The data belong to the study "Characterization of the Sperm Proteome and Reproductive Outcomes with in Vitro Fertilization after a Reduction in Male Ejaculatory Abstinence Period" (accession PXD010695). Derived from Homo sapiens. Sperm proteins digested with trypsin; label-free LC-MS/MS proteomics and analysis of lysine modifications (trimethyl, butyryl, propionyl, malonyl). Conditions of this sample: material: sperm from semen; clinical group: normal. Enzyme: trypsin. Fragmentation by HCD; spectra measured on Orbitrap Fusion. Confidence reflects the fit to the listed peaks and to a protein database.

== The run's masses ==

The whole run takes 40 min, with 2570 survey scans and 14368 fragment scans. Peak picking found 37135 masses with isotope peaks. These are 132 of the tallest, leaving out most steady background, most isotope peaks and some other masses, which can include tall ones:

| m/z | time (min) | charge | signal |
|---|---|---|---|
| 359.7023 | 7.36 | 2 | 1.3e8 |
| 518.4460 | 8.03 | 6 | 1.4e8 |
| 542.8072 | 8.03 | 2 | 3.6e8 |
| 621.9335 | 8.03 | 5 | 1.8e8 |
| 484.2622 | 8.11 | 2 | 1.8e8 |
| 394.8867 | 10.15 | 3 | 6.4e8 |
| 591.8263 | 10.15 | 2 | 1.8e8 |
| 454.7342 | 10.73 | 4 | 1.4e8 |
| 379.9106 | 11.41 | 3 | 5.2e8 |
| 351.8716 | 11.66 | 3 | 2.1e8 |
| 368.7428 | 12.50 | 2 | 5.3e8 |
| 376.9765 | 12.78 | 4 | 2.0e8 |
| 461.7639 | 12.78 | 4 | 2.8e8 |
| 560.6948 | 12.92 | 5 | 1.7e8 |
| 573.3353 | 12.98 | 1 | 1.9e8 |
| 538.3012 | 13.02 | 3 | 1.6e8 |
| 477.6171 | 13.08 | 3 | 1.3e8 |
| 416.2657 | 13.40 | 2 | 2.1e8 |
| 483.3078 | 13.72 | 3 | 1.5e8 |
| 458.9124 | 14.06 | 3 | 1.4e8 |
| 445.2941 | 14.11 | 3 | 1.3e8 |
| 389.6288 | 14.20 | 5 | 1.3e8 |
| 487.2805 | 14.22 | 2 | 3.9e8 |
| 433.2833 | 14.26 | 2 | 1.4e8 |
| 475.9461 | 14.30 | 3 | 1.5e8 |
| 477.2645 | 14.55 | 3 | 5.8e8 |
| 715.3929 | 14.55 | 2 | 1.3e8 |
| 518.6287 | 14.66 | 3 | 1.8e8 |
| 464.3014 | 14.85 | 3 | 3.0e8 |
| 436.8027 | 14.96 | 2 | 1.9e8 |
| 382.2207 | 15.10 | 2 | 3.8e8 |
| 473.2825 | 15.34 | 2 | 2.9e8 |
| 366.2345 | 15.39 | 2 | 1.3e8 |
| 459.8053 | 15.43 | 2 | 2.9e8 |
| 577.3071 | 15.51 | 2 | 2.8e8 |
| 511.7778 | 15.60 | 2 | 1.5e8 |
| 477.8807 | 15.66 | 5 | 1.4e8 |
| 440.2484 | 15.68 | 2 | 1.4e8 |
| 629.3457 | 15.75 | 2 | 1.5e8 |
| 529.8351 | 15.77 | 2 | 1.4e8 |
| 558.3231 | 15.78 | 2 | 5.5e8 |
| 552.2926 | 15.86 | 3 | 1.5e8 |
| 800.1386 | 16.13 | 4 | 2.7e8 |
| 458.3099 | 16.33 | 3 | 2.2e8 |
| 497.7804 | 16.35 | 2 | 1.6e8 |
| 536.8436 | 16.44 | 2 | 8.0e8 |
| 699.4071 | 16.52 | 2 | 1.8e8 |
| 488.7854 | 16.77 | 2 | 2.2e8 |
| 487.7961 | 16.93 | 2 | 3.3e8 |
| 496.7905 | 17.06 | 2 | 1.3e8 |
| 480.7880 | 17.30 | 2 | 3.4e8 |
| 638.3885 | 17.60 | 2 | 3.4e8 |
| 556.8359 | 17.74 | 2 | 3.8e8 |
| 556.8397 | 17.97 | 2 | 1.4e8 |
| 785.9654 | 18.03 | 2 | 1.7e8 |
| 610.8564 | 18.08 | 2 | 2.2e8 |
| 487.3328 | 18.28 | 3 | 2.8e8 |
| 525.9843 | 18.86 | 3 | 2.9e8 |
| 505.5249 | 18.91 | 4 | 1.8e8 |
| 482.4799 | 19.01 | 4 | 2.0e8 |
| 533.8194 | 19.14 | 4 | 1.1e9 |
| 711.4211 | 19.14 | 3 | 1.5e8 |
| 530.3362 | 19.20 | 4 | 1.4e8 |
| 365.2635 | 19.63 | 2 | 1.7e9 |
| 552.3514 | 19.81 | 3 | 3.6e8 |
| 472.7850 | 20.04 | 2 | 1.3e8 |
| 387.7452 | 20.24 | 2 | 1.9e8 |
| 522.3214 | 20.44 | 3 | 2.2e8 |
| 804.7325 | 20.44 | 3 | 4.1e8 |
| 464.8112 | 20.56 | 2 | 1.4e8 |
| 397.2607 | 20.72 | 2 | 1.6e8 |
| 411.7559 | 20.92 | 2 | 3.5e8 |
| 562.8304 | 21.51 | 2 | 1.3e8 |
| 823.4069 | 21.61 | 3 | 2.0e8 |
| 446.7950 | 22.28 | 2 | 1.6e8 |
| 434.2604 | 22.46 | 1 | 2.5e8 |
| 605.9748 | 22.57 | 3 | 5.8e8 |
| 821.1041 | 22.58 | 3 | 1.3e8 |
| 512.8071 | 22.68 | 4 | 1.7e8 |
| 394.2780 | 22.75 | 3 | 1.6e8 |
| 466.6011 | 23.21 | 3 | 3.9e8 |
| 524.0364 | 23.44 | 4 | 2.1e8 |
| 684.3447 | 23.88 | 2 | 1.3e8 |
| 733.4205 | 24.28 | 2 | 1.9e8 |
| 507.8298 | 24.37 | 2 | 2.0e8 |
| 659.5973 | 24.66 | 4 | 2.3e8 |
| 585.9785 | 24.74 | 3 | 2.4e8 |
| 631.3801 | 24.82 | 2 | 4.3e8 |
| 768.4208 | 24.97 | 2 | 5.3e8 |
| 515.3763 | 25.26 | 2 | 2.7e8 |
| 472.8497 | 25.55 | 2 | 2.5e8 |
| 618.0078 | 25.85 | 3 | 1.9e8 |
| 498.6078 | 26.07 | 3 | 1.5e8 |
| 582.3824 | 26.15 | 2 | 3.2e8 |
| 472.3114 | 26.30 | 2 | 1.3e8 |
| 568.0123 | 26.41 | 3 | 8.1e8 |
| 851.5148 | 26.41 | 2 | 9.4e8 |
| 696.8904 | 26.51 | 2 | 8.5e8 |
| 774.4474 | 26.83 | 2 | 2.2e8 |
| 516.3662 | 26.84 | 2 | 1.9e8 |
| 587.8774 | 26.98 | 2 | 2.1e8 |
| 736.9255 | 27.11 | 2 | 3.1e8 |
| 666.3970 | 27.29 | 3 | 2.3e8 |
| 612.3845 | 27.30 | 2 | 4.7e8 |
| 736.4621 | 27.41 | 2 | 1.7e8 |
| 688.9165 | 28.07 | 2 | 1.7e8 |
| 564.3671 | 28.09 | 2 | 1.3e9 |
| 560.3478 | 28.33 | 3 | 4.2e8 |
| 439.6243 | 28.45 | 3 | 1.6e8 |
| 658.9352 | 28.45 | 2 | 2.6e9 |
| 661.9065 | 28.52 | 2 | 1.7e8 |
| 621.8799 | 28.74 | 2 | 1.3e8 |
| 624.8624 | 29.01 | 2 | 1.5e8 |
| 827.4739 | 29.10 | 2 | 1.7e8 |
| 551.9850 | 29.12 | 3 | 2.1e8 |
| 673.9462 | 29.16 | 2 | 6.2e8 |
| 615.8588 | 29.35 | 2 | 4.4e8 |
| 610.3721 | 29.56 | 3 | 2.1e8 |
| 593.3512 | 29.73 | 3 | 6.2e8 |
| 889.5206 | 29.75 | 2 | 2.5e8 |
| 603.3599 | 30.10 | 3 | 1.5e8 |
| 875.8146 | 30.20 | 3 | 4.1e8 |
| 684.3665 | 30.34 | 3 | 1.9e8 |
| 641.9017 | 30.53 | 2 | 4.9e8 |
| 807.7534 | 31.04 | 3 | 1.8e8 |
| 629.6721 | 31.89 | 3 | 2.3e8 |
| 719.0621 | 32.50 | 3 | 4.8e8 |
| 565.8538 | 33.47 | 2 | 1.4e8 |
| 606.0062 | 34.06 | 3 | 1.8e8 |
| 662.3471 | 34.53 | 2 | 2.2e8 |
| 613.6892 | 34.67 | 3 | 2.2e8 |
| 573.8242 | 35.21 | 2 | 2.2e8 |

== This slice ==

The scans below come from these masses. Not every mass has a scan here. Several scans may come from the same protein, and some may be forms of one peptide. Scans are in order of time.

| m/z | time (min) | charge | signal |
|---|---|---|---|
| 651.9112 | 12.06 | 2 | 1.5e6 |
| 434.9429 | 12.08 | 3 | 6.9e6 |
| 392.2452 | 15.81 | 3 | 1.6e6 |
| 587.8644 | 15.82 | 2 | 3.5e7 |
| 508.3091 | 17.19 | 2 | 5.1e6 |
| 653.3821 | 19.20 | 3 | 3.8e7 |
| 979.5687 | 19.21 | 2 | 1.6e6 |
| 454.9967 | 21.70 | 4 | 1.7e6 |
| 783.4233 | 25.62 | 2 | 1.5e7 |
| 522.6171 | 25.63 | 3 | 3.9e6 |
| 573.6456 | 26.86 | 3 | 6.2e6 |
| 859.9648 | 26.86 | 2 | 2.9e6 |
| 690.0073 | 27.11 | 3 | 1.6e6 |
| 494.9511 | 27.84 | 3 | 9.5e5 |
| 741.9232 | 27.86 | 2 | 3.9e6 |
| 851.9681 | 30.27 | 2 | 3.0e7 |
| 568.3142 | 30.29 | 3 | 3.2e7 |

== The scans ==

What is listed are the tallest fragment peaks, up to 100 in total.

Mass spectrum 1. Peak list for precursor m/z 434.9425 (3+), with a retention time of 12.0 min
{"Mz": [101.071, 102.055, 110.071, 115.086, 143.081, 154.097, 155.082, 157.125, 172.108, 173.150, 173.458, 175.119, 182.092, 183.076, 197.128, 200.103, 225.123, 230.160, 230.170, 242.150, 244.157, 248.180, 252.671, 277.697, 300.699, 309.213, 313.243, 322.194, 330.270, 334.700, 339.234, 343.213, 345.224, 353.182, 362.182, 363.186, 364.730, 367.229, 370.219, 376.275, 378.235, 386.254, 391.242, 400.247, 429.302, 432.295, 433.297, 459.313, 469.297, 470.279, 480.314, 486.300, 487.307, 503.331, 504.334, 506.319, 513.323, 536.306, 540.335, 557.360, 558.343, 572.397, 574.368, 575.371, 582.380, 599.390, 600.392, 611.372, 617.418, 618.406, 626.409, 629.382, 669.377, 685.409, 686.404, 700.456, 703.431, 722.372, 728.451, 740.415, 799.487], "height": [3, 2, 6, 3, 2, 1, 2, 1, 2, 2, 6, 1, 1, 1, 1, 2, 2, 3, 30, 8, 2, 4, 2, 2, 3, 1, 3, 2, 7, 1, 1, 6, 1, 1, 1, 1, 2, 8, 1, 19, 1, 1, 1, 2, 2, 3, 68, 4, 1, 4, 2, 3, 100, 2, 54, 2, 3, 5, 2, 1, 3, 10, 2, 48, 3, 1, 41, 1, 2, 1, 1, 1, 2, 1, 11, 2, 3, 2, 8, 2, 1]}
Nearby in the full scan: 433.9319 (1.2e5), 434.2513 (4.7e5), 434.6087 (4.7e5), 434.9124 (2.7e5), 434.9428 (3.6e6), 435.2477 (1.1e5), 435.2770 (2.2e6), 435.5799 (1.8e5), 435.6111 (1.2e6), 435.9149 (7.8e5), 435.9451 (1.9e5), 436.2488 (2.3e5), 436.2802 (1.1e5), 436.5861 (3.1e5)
Possible identities:
1) K(+229.16)ELQAAGK(+229.16): strong
From: Glucose-6-phosphate isomerase (GPI, P06744)
Ions assigned: 487.31 -> b2; 433.30 -> y2; 504.33 -> y3; 575.37 -> y4; 600.39 -> b3; 230.17 -> intact tag; 376.28 -> y1; 686.40 -> y5-NH3; 572.40 -> a3; 242.15 -> int. LQ; 728.45 -> b4; 330.27 -> a1; 470.28 -> b2-NH3; 459.31 -> a2; 703.43 -> y5; 582.38 -> b3-H2O; 300.70 -> b3^2+; 101.07 -> Q immonium; 558.34 -> y4-NH3; 115.09 -> int. AA-CO; 244.16 -> b2^2+; 700.46 -> a4; 400.25 -> b5^2+; 143.08 -> int. AA; 200.10 -> int. QA; 252.67 -> y3^2+; 102.06 -> E immonium; 364.73 -> b4^2+; 172.11 -> int. QA-CO; 799.49 -> b5; 469.30 -> b2-H2O; 557.36 -> y4-H2O; 391.24 -> b5-H2O^2+

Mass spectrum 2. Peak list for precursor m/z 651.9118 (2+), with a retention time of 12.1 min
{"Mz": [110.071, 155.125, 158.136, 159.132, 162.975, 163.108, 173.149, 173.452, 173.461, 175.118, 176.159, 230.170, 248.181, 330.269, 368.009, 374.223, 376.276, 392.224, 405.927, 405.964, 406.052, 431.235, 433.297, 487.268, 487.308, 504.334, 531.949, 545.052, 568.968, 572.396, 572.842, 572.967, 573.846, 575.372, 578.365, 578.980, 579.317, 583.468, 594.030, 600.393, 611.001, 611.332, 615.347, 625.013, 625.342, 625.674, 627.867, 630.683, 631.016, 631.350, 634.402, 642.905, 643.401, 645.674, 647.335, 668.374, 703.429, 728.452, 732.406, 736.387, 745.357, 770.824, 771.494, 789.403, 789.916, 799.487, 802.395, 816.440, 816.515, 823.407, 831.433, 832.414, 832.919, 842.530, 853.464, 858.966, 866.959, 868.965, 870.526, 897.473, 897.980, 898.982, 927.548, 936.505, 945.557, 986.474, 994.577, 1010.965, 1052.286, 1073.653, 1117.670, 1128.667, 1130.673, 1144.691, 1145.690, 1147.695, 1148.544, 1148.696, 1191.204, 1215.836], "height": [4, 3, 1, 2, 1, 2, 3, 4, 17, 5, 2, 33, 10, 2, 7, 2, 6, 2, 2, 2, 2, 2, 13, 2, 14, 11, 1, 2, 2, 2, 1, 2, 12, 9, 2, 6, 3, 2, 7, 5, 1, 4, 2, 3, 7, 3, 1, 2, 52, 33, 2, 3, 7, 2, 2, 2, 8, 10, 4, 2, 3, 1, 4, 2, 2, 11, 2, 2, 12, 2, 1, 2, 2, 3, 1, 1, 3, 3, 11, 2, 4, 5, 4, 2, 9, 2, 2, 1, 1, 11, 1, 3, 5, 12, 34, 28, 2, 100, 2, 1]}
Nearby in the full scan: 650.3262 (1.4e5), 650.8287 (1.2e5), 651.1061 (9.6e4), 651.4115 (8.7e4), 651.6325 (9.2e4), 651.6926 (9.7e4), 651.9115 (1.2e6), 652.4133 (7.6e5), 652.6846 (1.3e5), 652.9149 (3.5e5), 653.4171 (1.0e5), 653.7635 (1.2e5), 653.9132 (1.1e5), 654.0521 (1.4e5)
Same neutral mass as scan 1, in a different charge state and at about the same time. The peaks in common include scan 1's b3, b4, b5, y1, y2, y3, y4 and y5.
Possible identities:
1) K(+229.16)ELQAAGK(+229.16): strong
From: Glucose-6-phosphate isomerase (GPI, P06744)
Ions assigned: 230.17 -> intact tag; 487.31 -> b2; 433.30 -> y2; 816.52 -> y6; 870.53 -> b6; 504.33 -> y3; 799.49 -> b5; 728.45 -> b4; 575.37 -> y4; 945.56 -> y7; 703.43 -> y5; 643.40 -> prec-NH3^2+; 376.28 -> y1; 600.39 -> b3; 927.55 -> b7; 771.49 -> a5; 842.53 -> a6; 642.91 -> prec-H2O^2+; 572.40 -> a3; 330.27 -> a1

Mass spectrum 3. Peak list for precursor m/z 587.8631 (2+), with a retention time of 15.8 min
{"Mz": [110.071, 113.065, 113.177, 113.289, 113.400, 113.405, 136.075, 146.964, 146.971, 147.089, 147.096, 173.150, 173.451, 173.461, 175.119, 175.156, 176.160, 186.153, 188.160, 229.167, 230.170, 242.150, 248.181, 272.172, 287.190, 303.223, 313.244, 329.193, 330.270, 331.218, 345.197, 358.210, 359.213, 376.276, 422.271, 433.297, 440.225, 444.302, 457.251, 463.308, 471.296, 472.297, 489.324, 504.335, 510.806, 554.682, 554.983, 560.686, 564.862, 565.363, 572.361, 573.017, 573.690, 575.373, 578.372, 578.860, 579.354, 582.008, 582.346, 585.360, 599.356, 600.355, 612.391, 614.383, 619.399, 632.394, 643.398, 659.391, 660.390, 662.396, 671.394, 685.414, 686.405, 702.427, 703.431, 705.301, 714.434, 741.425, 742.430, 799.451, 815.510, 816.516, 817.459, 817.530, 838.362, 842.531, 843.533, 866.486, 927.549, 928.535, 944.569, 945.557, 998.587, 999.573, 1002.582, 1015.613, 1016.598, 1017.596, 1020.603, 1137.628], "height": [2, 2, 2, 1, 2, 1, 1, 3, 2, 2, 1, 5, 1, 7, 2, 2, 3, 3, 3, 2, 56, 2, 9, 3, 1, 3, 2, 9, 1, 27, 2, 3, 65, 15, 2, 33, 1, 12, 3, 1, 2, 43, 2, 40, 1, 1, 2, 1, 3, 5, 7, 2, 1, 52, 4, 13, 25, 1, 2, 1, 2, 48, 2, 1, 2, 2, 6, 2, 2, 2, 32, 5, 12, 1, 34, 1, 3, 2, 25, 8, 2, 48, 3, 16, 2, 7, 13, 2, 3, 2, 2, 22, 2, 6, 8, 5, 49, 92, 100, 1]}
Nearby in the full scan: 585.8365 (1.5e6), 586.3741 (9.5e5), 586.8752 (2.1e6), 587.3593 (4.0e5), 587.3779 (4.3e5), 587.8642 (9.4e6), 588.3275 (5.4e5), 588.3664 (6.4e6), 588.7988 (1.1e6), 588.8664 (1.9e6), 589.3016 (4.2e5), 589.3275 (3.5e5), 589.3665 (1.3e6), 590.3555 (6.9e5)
Against scan 1, this peptide measures about 128.09 Da lighter. The peaks in common include that scan's y1, y2, y3, y4 and y5. Shifted by that mass: scan 1's b2 to 359.21 (b1 here), b3 to 472.30 (b2 here), b4 to 600.36 (b3 here), b5 to 671.39 (b4 here).
Possible identities:
1) (+229.16)-ELQAAGK(+229.16): very strong
From: Glucose-6-phosphate isomerase (GPI, P06744)
Ions assigned: 359.21 -> b1; 230.17 -> intact tag; 575.37 -> y4; 600.36 -> b3; 816.52 -> y6; 472.30 -> b2; 504.34 -> y3; 703.43 -> y5; 433.30 -> y2; 671.39 -> b4; 331.22 -> a1; 742.43 -> b5; 579.35 -> prec-NH3^2+; 376.28 -> y1; 578.86 -> prec-H2O^2+; 686.41 -> y5-NH3; 444.30 -> a2; 799.45 -> b6; 572.36 -> a3; 643.40 -> a4; 714.43 -> a5; 582.35 -> b3-H2O; 242.15 -> int. LQ

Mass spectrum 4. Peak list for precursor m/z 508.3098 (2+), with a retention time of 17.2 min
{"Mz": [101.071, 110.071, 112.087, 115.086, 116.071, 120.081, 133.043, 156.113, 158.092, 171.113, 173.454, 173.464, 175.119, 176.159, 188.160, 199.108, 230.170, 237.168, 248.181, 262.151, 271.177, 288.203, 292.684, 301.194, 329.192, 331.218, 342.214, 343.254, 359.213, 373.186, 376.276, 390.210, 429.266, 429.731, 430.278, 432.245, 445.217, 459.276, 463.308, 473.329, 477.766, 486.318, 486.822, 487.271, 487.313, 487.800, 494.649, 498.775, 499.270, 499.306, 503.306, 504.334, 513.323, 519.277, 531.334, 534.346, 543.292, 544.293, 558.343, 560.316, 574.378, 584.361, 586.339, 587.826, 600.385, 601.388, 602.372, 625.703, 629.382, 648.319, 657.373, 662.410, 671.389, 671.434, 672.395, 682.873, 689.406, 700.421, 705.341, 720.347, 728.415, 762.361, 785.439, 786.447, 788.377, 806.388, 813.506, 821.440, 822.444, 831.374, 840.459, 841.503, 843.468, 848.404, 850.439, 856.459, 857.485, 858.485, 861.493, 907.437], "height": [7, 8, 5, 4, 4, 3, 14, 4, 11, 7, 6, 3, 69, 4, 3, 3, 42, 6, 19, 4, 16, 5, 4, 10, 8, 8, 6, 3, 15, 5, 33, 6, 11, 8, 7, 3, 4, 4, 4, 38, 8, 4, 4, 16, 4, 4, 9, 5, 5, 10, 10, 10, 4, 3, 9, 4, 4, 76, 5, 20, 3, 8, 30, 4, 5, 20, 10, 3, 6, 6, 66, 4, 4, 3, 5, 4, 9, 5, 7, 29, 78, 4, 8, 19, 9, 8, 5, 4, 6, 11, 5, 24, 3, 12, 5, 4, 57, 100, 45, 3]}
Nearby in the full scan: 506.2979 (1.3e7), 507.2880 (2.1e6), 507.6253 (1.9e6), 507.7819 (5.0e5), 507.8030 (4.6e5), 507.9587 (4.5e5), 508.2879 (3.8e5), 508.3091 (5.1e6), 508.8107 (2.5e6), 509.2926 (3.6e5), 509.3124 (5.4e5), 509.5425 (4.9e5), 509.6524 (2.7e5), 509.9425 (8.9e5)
Possible identities:
1) (+229.16)-EGAVAALR: very strong
From: Serine/threonine-protein kinase mTOR (MTOR, P42345)
Ions assigned: 728.42 -> b6; 175.12 -> y1; 657.37 -> b5; 230.17 -> intact tag; 586.34 -> b4; 841.50 -> b7; 487.27 -> b3; 271.18 -> y2-NH3; 359.21 -> b1; 158.09 -> y1-NH3; 499.31 -> prec-H2O^2+; 331.22 -> a1; 430.28 -> y4; 342.21 -> y3-NH3; 629.38 -> a5; 112.09 -> R-NH3 immonium; 600.39 -> y6; 558.34 -> a4; 700.42 -> a6; 288.20 -> y2; 813.51 -> a7; 459.28 -> a3

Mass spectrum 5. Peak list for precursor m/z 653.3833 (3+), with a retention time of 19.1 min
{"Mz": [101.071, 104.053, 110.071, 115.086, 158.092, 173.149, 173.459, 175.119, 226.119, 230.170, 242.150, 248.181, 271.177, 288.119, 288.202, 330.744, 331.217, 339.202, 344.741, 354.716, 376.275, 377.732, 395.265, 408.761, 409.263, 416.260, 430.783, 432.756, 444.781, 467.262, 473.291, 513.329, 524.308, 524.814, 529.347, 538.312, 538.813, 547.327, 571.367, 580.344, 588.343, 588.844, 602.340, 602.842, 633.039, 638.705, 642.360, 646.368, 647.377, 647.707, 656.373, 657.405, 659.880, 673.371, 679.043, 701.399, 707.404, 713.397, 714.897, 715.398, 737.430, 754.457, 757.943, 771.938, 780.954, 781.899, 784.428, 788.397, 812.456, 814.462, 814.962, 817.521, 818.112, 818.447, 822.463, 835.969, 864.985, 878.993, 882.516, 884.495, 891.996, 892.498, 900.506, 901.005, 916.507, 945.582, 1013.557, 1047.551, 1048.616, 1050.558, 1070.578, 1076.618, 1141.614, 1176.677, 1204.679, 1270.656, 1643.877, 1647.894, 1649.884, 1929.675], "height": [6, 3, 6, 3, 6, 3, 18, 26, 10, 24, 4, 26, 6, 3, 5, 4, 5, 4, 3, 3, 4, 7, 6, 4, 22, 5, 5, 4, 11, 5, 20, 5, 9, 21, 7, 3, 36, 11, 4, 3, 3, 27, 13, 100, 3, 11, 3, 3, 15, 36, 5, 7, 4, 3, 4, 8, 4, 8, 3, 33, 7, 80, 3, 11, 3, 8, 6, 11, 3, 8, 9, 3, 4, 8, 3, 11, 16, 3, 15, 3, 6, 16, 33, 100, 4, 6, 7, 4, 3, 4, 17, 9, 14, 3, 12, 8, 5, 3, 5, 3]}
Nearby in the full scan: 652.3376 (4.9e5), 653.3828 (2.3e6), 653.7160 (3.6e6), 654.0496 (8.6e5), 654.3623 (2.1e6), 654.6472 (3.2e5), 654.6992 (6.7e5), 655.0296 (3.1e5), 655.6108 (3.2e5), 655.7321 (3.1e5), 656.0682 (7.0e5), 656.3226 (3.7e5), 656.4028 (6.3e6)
Possible identities:
1) (+229.16)-TK(+229.16)EAGMQPQLQIR: very strong
From: Hypoxia up-regulated protein 1 (HYOU1, Q9Y4L1)
Ions assigned: 602.84 -> b7^2+; 754.46 -> y6; 538.81 -> b6^2+; 647.71 -> prec-NH3^3+; 715.40 -> b9^2+; 175.12 -> y1; 230.17 -> intact tag; 409.26 -> b3^2+; 473.29 -> b5^2+; 1070.58 -> y9; 882.52 -> y7; 647.38 -> prec-H2O^3+; 1141.61 -> y10; 1204.68 -> b7; 835.97 -> b11^2+; 444.78 -> b4^2+; 771.94 -> b10^2+; 226.12 -> int. QP; 1076.62 -> b6; 814.96 -> y12^2+ isotope; 1270.66 -> y11; 814.46 -> y12^2+; 1013.56 -> y8; 657.41 -> y5; 377.73 -> y6^2+; 737.43 -> y6-NH3; 529.35 -> y4; 158.09 -> y1-NH3; 945.58 -> b5; 101.07 -> Q immonium; 271.18 -> y2-NH3; 467.26 -> int. QPQL; 416.26 -> y3; 288.20 -> y2; 331.22 -> b1; 339.20 -> int. PQL; 242.15 -> int. QL; 104.05 -> M immonium; 817.52 -> b3; 1048.62 -> a6; 642.36 -> b8-H2O^2+; 344.74 -> b2^2+; 580.34 -> int. PQLQI; 1176.68 -> a7

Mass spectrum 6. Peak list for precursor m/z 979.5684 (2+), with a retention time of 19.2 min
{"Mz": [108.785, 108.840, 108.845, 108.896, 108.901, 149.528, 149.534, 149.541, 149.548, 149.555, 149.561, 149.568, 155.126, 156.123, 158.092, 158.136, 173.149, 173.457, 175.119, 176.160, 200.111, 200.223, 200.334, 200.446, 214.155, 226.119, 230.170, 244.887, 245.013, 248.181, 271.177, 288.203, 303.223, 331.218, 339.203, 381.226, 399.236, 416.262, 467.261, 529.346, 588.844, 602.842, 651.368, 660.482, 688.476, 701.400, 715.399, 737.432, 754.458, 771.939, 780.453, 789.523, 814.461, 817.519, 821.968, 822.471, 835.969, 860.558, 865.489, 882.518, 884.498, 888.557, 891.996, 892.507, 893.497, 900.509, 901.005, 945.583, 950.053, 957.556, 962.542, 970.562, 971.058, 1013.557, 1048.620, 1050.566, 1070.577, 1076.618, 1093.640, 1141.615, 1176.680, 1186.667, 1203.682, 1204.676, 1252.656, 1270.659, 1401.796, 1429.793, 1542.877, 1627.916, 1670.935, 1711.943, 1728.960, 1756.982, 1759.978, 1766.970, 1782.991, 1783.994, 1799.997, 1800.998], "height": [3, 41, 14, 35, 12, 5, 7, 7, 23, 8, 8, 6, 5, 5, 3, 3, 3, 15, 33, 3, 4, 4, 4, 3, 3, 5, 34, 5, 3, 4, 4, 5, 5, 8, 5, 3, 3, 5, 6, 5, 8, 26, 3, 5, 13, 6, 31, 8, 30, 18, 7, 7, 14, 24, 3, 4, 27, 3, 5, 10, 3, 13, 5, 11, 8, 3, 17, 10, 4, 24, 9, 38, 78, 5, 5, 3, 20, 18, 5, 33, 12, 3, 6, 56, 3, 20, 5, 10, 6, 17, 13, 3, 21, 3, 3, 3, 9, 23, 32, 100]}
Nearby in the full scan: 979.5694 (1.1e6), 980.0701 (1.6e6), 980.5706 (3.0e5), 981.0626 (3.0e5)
The same neutral mass as scan 5, in a different charge state and at about the same time. Shared peaks include scan 5's y4, y6, y7, y8, y9, y10, y11 and y12^2+.
Possible identities:
1) (+229.16)-TK(+229.16)EAGMQPQLQIR: very strong
From: Hypoxia up-regulated protein 1 (HYOU1, Q9Y4L1)
Ions assigned: 971.06 -> prec-NH3^2+; 1204.68 -> b7; 970.56 -> prec-H2O^2+; 230.17 -> intact tag; 175.12 -> y1; 1141.62 -> y10; 715.40 -> b9^2+; 754.46 -> y6; 835.97 -> b11^2+; 602.84 -> b7^2+; 817.52 -> b3; 1070.58 -> y9; 1270.66 -> y11; 1076.62 -> b6; 771.94 -> b10^2+; 1627.92 -> y12; 814.46 -> y12^2+; 1670.94 -> b11; 888.56 -> b4; 688.48 -> b2; 1176.68 -> a7; 892.51 -> b12^2+; 882.52 -> y7; 1429.79 -> b9; 945.58 -> b5; 737.43 -> y6-NH3; 331.22 -> b1; 789.52 -> a3; 467.26 -> int. QPQL; 1542.88 -> b10; 1048.62 -> a6; 416.26 -> y3; 1013.56 -> y8; 303.22 -> a1; 288.20 -> y2; 865.49 -> y7-NH3; 1401.80 -> a9; 226.12 -> int. QP; 660.48 -> a2; 529.35 -> y4; 339.20 -> int. PQL; 271.18 -> y2-NH3; 399.24 -> y3-NH3; 860.56 -> a4; 651.37 -> b8^2+; 1186.67 -> b7-H2O; 1252.66 -> y11-H2O; 158.09 -> y1-NH3

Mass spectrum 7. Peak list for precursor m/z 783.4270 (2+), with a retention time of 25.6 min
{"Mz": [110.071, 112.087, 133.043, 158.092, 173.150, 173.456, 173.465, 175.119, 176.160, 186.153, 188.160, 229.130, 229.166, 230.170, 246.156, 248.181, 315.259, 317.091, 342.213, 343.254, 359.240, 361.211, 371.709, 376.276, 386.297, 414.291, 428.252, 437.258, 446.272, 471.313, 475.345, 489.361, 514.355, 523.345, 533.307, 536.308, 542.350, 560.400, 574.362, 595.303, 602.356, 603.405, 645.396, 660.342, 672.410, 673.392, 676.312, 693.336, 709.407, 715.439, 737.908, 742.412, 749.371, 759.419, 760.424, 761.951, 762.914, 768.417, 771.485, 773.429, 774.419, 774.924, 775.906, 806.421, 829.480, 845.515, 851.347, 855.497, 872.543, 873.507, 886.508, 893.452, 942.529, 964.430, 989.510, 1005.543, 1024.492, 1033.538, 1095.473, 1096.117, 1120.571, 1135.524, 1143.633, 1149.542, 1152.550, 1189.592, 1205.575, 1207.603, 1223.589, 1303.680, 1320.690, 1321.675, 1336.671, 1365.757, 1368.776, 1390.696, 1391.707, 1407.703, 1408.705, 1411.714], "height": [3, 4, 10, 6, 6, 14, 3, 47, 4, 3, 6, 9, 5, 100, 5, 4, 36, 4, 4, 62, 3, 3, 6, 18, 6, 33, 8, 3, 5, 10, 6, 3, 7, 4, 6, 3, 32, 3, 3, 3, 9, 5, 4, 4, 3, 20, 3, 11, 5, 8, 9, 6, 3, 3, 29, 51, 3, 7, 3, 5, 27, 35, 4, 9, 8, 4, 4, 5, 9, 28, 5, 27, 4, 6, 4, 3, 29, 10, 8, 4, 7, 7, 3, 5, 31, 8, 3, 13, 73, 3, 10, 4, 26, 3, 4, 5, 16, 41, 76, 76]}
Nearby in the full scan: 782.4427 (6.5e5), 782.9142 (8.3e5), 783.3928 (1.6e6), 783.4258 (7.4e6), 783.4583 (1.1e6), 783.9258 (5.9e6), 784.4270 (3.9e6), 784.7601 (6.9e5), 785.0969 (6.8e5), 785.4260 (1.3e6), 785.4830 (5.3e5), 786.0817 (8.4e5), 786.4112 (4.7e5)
Possible identities:
1) (+229.16)-LAQMSIC(+57.02)SSLAR: strong
From: 3'(2'),5'-bisphosphate nucleotidase 1 (BPNT1, O95861)
Ions assigned: 230.17 -> intact tag; 1223.59 -> y11; 343.25 -> b1; 175.12 -> y1; 315.26 -> a1; 774.92 -> prec-H2O^2+ isotope; 414.29 -> b2; 542.35 -> b3; 1152.55 -> y10; 760.42 -> b5; 1024.49 -> y9; 873.51 -> b6; 893.45 -> y8; 774.42 -> prec-H2O^2+; 673.39 -> b4; 1207.60 -> b9; 693.34 -> y6; 1033.54 -> b7; 133.04 -> C(cam) immonium; 1320.69 -> b10; 229.13 -> y2-NH3; 806.42 -> y7; 1189.59 -> b9-H2O; 1120.57 -> b8; 1135.52 -> y10-NH3; 514.36 -> a3; 158.09 -> y1-NH3; 742.41 -> b5-H2O; 533.31 -> y5; 386.30 -> a2; 855.50 -> b6-H2O; 246.16 -> y2; 446.27 -> y4; 342.21 -> y3-NH3; 845.52 -> a6; 645.40 -> a4; 112.09 -> R-NH3 immonium; 1005.54 -> a7; 676.31 -> y6-NH3; 359.24 -> y3; 1205.58 -> y11-H2O

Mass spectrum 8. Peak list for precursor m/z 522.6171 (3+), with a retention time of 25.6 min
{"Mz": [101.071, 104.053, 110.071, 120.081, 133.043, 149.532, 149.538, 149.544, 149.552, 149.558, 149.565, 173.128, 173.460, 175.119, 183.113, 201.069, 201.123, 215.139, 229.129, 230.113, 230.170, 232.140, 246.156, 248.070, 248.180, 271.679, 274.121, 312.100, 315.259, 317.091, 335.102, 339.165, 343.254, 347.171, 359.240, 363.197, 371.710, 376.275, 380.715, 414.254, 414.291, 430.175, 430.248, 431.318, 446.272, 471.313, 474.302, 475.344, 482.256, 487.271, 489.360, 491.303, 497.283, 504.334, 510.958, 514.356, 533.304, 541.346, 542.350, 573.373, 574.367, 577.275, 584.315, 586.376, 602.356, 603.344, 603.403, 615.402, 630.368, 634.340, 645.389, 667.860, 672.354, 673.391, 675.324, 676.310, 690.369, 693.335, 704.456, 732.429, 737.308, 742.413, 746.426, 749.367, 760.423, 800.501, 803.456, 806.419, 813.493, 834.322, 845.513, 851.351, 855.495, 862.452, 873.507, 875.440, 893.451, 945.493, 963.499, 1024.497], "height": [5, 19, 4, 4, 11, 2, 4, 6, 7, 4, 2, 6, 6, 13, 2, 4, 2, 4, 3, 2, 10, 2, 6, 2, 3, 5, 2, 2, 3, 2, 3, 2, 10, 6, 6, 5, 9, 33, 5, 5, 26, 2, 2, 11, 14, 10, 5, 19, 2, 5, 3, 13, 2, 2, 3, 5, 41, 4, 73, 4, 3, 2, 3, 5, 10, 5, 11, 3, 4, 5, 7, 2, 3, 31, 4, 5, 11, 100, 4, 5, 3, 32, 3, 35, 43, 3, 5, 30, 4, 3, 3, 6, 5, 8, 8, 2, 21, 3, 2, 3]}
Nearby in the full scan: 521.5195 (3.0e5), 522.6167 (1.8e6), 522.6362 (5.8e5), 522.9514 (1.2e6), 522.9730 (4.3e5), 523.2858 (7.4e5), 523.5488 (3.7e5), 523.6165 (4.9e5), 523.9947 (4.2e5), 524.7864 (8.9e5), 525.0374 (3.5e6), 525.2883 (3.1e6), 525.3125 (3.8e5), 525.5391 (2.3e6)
Same neutral mass as scan 7, in a different charge state and at about the same time. The peaks in common include scan 7's y2, y3, y4, y5, y6, y7, y8 and y9.
Possible identities:
1) (+229.16)-LAQMSIC(+57.02)SSLAR: very strong
From: 3'(2'),5'-bisphosphate nucleotidase 1 (BPNT1, O95861)
Ions assigned: 693.34 -> y6; 542.35 -> b3; 760.42 -> b5; 533.30 -> y5; 742.41 -> b5-H2O; 673.39 -> b4; 806.42 -> y7; 414.29 -> b2; 893.45 -> y8; 104.05 -> M immonium; 446.27 -> y4; 175.12 -> y1; 133.04 -> C(cam) immonium; 230.17 -> intact tag; 343.25 -> b1; 873.51 -> b6; 246.16 -> y2; 173.13 -> int. SI-CO; 347.17 -> y6^2+; 359.24 -> y3; 676.31 -> y6-NH3; 732.43 -> a5; 514.36 -> a3; 855.50 -> b6-H2O; 101.07 -> Q immonium; 675.32 -> y6-H2O; 229.13 -> y2-NH3; 845.51 -> a6; 315.26 -> a1; 1024.50 -> y9; 335.10 -> int. C(+57.02)SS; 201.12 -> int. SI; 183.11 -> int. SI-H2O; 248.07 -> int. C(+57.02)S; 317.09 -> int. C(+57.02)SS-H2O; 274.12 -> int. IC(+57.02); 875.44 -> y8-H2O
Probably co-isolated: (+229.16)-EAGFDLTQVK(+229.16), charge 3, m/z 522.64; its peaks: 376.28 -> y1; 430.25 -> b2; 475.34 -> y2; 487.27 -> b3; 603.40 -> y3; 634.34 -> b4; 749.37 -> b5; 862.45 -> b6; 963.50 -> b7

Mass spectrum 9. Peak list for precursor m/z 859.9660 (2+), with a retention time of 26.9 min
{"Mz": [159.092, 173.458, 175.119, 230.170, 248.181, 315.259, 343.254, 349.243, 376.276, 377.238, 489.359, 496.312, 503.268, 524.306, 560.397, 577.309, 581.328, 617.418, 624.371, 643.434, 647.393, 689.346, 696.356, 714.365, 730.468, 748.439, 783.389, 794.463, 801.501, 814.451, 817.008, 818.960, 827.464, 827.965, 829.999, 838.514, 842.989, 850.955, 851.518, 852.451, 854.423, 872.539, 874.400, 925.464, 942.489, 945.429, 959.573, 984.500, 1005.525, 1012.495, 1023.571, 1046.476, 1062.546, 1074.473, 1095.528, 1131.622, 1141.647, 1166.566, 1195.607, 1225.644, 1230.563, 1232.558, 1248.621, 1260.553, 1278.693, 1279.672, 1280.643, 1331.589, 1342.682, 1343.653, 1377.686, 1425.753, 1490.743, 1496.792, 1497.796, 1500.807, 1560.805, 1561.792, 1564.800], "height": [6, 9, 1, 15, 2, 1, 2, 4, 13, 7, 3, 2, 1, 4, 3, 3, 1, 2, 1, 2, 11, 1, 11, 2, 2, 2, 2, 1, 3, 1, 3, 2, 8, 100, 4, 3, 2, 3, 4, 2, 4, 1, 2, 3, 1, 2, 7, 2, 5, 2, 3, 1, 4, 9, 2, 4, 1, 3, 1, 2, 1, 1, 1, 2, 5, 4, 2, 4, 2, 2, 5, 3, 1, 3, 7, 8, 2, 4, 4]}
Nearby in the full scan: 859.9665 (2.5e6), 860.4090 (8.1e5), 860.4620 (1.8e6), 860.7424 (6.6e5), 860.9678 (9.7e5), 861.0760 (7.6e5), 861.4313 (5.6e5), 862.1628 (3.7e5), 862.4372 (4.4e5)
Possible identities:
1) (+229.16)-FFGDSAASM(+15.99)AIK(+229.16): very strong
From: Hypoxia up-regulated protein 1 (HYOU1, Q9Y4L1)
Ions assigned: 827.97 -> prec-CH4SO^2+; 230.17 -> intact tag; 376.28 -> y1; 696.36 -> b4; 959.57 -> y8-CH4SO; 377.24 -> b1; 1278.69 -> y11-CH4SO; 349.24 -> a1; 854.42 -> b6; 1131.62 -> y10-CH4SO; 524.31 -> b2; 489.36 -> y2; 925.46 -> b7; 801.50 -> y6-CH4SO; 560.40 -> y3; 850.96 -> prec-H2O^2+; 1166.57 -> b10-CH4SO; 1023.57 -> y8; 496.31 -> a2; 1012.50 -> b8; 730.47 -> y5-CH4SO; 783.39 -> b5; 1343.65 -> b11; 1095.53 -> b9-CH4SO; 1342.68 -> y11; 984.50 -> a8; 643.43 -> y4-CH4SO; 1230.56 -> b10; 794.46 -> y5; 872.54 -> y7-CH4SO; 581.33 -> b3; 1195.61 -> y10

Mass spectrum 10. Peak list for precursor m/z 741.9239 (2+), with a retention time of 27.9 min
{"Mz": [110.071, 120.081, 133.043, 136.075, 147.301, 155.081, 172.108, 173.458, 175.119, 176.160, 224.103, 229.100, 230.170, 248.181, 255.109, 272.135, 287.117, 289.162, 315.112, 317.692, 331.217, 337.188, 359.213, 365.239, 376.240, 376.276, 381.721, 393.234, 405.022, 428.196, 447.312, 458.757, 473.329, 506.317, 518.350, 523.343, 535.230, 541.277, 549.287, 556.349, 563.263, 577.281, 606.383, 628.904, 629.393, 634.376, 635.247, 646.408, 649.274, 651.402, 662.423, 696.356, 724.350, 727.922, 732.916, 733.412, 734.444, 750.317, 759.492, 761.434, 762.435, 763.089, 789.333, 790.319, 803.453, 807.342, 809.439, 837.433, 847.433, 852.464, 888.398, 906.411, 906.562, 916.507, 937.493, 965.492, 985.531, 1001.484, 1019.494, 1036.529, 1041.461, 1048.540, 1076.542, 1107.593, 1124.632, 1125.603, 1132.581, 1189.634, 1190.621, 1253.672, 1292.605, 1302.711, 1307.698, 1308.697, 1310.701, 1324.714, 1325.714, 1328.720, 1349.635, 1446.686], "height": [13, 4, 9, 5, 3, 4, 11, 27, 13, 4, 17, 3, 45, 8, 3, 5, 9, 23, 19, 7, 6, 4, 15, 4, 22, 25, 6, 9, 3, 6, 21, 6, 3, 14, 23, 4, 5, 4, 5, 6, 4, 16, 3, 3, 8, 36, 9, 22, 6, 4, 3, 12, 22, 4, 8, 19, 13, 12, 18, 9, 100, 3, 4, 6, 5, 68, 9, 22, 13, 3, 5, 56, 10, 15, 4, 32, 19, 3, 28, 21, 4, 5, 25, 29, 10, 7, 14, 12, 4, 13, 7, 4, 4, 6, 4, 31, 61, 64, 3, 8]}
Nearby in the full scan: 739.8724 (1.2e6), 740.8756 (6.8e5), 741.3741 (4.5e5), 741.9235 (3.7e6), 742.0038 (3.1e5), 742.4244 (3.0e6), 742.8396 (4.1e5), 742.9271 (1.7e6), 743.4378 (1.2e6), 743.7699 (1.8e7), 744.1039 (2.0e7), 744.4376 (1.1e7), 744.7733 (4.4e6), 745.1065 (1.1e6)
Possible identities:
1) (+229.16)-EW(+31.99)FLQAAK(+229.16): strong
From: Glucose-6-phosphate isomerase (GPI, P06744)
Ions assigned: 230.17 -> intact tag; 965.49 -> b5; 1107.59 -> y7-NH3; 1019.49 -> b6-NH3; 376.28 -> y1; 518.35 -> y3; 724.35 -> b3; 646.41 -> y4; 837.43 -> b4; 1036.53 -> b6; 447.31 -> y2; 733.41 -> prec-NH3^2+; 759.49 -> y5; 577.28 -> b2; 359.21 -> b1; 696.36 -> a3; 1124.63 -> y7; 906.56 -> y6; 809.44 -> a4; 732.92 -> prec-H2O^2+; 331.22 -> a1; 549.29 -> a2; 937.49 -> a5; 120.08 -> F immonium

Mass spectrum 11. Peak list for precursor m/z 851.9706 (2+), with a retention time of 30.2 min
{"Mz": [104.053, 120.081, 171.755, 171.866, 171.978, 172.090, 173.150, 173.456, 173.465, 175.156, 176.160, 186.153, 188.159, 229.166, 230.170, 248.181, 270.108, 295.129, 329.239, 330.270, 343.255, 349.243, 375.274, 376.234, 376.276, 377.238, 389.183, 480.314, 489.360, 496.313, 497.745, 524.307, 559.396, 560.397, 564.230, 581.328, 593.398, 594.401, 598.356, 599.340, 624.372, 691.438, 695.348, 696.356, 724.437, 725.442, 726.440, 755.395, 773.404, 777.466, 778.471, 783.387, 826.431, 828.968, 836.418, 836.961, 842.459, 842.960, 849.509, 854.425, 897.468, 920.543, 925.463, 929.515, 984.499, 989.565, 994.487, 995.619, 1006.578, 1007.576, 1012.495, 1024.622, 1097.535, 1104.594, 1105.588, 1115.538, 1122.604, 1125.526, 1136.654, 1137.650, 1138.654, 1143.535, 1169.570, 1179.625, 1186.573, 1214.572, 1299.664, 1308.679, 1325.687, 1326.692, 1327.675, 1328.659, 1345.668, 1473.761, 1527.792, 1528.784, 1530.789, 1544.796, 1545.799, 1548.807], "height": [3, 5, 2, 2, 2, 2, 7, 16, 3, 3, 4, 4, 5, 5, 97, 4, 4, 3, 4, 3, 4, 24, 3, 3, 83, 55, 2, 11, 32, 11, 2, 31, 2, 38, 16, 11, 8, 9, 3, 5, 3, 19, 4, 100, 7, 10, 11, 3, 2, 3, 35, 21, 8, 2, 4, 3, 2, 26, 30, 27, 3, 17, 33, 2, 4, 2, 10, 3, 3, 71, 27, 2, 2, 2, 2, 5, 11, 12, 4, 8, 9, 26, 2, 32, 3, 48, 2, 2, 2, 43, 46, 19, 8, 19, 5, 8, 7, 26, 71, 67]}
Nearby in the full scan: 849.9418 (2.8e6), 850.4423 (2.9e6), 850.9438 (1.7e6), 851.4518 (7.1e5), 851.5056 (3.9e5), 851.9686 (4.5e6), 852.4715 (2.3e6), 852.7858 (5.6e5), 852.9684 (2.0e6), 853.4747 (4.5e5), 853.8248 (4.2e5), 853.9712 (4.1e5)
Compared with scan 9, this peptide measures about 15.99 Da lighter. Shared peaks include scan 9's b4, b5, b6, b7, b8, y1, y2 and y3. Moved by the same mass: scan 9's b10 to 1214.57, y5 to 778.47, y8 to 1007.58, y10 to 1179.63, y11 to 1326.69.
Possible identities:
1) (+229.16)-FFGDSAASMAIK(+229.16): very strong
From: Hypoxia up-regulated protein 1 (HYOU1, Q9Y4L1)
Ions assigned: 696.36 -> b4; 230.17 -> intact tag; 376.28 -> y1; 1007.58 -> y8; 377.24 -> b1; 1214.57 -> b10; 1326.69 -> y11; 560.40 -> y3; 778.47 -> y5; 925.46 -> b7; 489.36 -> y2; 1179.63 -> y10; 524.31 -> b2; 849.51 -> y6; 854.43 -> b6; 1012.50 -> b8; 1143.54 -> b9; 842.96 -> prec-H2O^2+; 349.24 -> a1; 783.39 -> b5; 691.44 -> y4; 920.54 -> y7; 1125.53 -> b9-H2O; 496.31 -> a2; 581.33 -> b3; 1122.60 -> y9; 994.49 -> b8-H2O; 826.43 -> a6; 1115.54 -> a9; 120.08 -> F immonium; 836.42 -> b6-H2O; 984.50 -> a8; 104.05 -> M immonium; 755.40 -> a5; 1186.57 -> a10; 897.47 -> a7; 1308.68 -> y11-H2O; 989.57 -> y8-H2O; 1105.59 -> y9-H2O isotope; 1104.59 -> y9-H2O

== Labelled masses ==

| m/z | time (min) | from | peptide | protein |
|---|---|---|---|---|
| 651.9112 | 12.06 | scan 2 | K(+229.16)ELQAAGK(+229.16) | GPI |
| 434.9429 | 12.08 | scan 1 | K(+229.16)ELQAAGK(+229.16) | GPI |
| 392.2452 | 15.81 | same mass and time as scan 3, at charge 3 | (+229.16)-ELQAAGK(+229.16) | GPI |
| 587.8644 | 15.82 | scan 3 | (+229.16)-ELQAAGK(+229.16) | GPI |
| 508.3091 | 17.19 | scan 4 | (+229.16)-EGAVAALR | MTOR |
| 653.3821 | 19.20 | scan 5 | (+229.16)-TK(+229.16)EAGMQPQLQIR | HYOU1 |
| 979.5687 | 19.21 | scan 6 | (+229.16)-TK(+229.16)EAGMQPQLQIR | HYOU1 |
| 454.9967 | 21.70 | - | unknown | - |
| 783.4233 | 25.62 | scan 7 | (+229.16)-LAQMSIC(+57.02)SSLAR | BPNT1 |
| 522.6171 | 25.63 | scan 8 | (+229.16)-LAQMSIC(+57.02)SSLAR | BPNT1 |
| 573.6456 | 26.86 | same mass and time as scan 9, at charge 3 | (+229.16)-FFGDSAASM(+15.99)AIK(+229.16) | HYOU1 |
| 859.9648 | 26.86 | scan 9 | (+229.16)-FFGDSAASM(+15.99)AIK(+229.16) | HYOU1 |
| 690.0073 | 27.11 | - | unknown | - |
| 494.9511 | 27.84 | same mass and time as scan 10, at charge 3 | (+229.16)-EW(+31.99)FLQAAK(+229.16) | GPI |
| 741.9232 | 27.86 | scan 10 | (+229.16)-EW(+31.99)FLQAAK(+229.16) | GPI |
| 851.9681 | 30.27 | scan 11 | (+229.16)-FFGDSAASMAIK(+229.16) | HYOU1 |
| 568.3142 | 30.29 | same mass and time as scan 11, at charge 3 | (+229.16)-FFGDSAASMAIK(+229.16) | HYOU1 |

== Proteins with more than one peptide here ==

- Scans 1, 2, 3 and 10: 3 peptides of Glucose-6-phosphate isomerase (GPI, P06744). These scans cover residues 227-234 and 447-454 of its 558 residues.
- Scans 5, 6, 9 and 11: 2 peptides of Hypoxia up-regulated protein 1 (HYOU1, Q9Y4L1). These scans cover residues 80-91 and 250-262 of its 999 residues.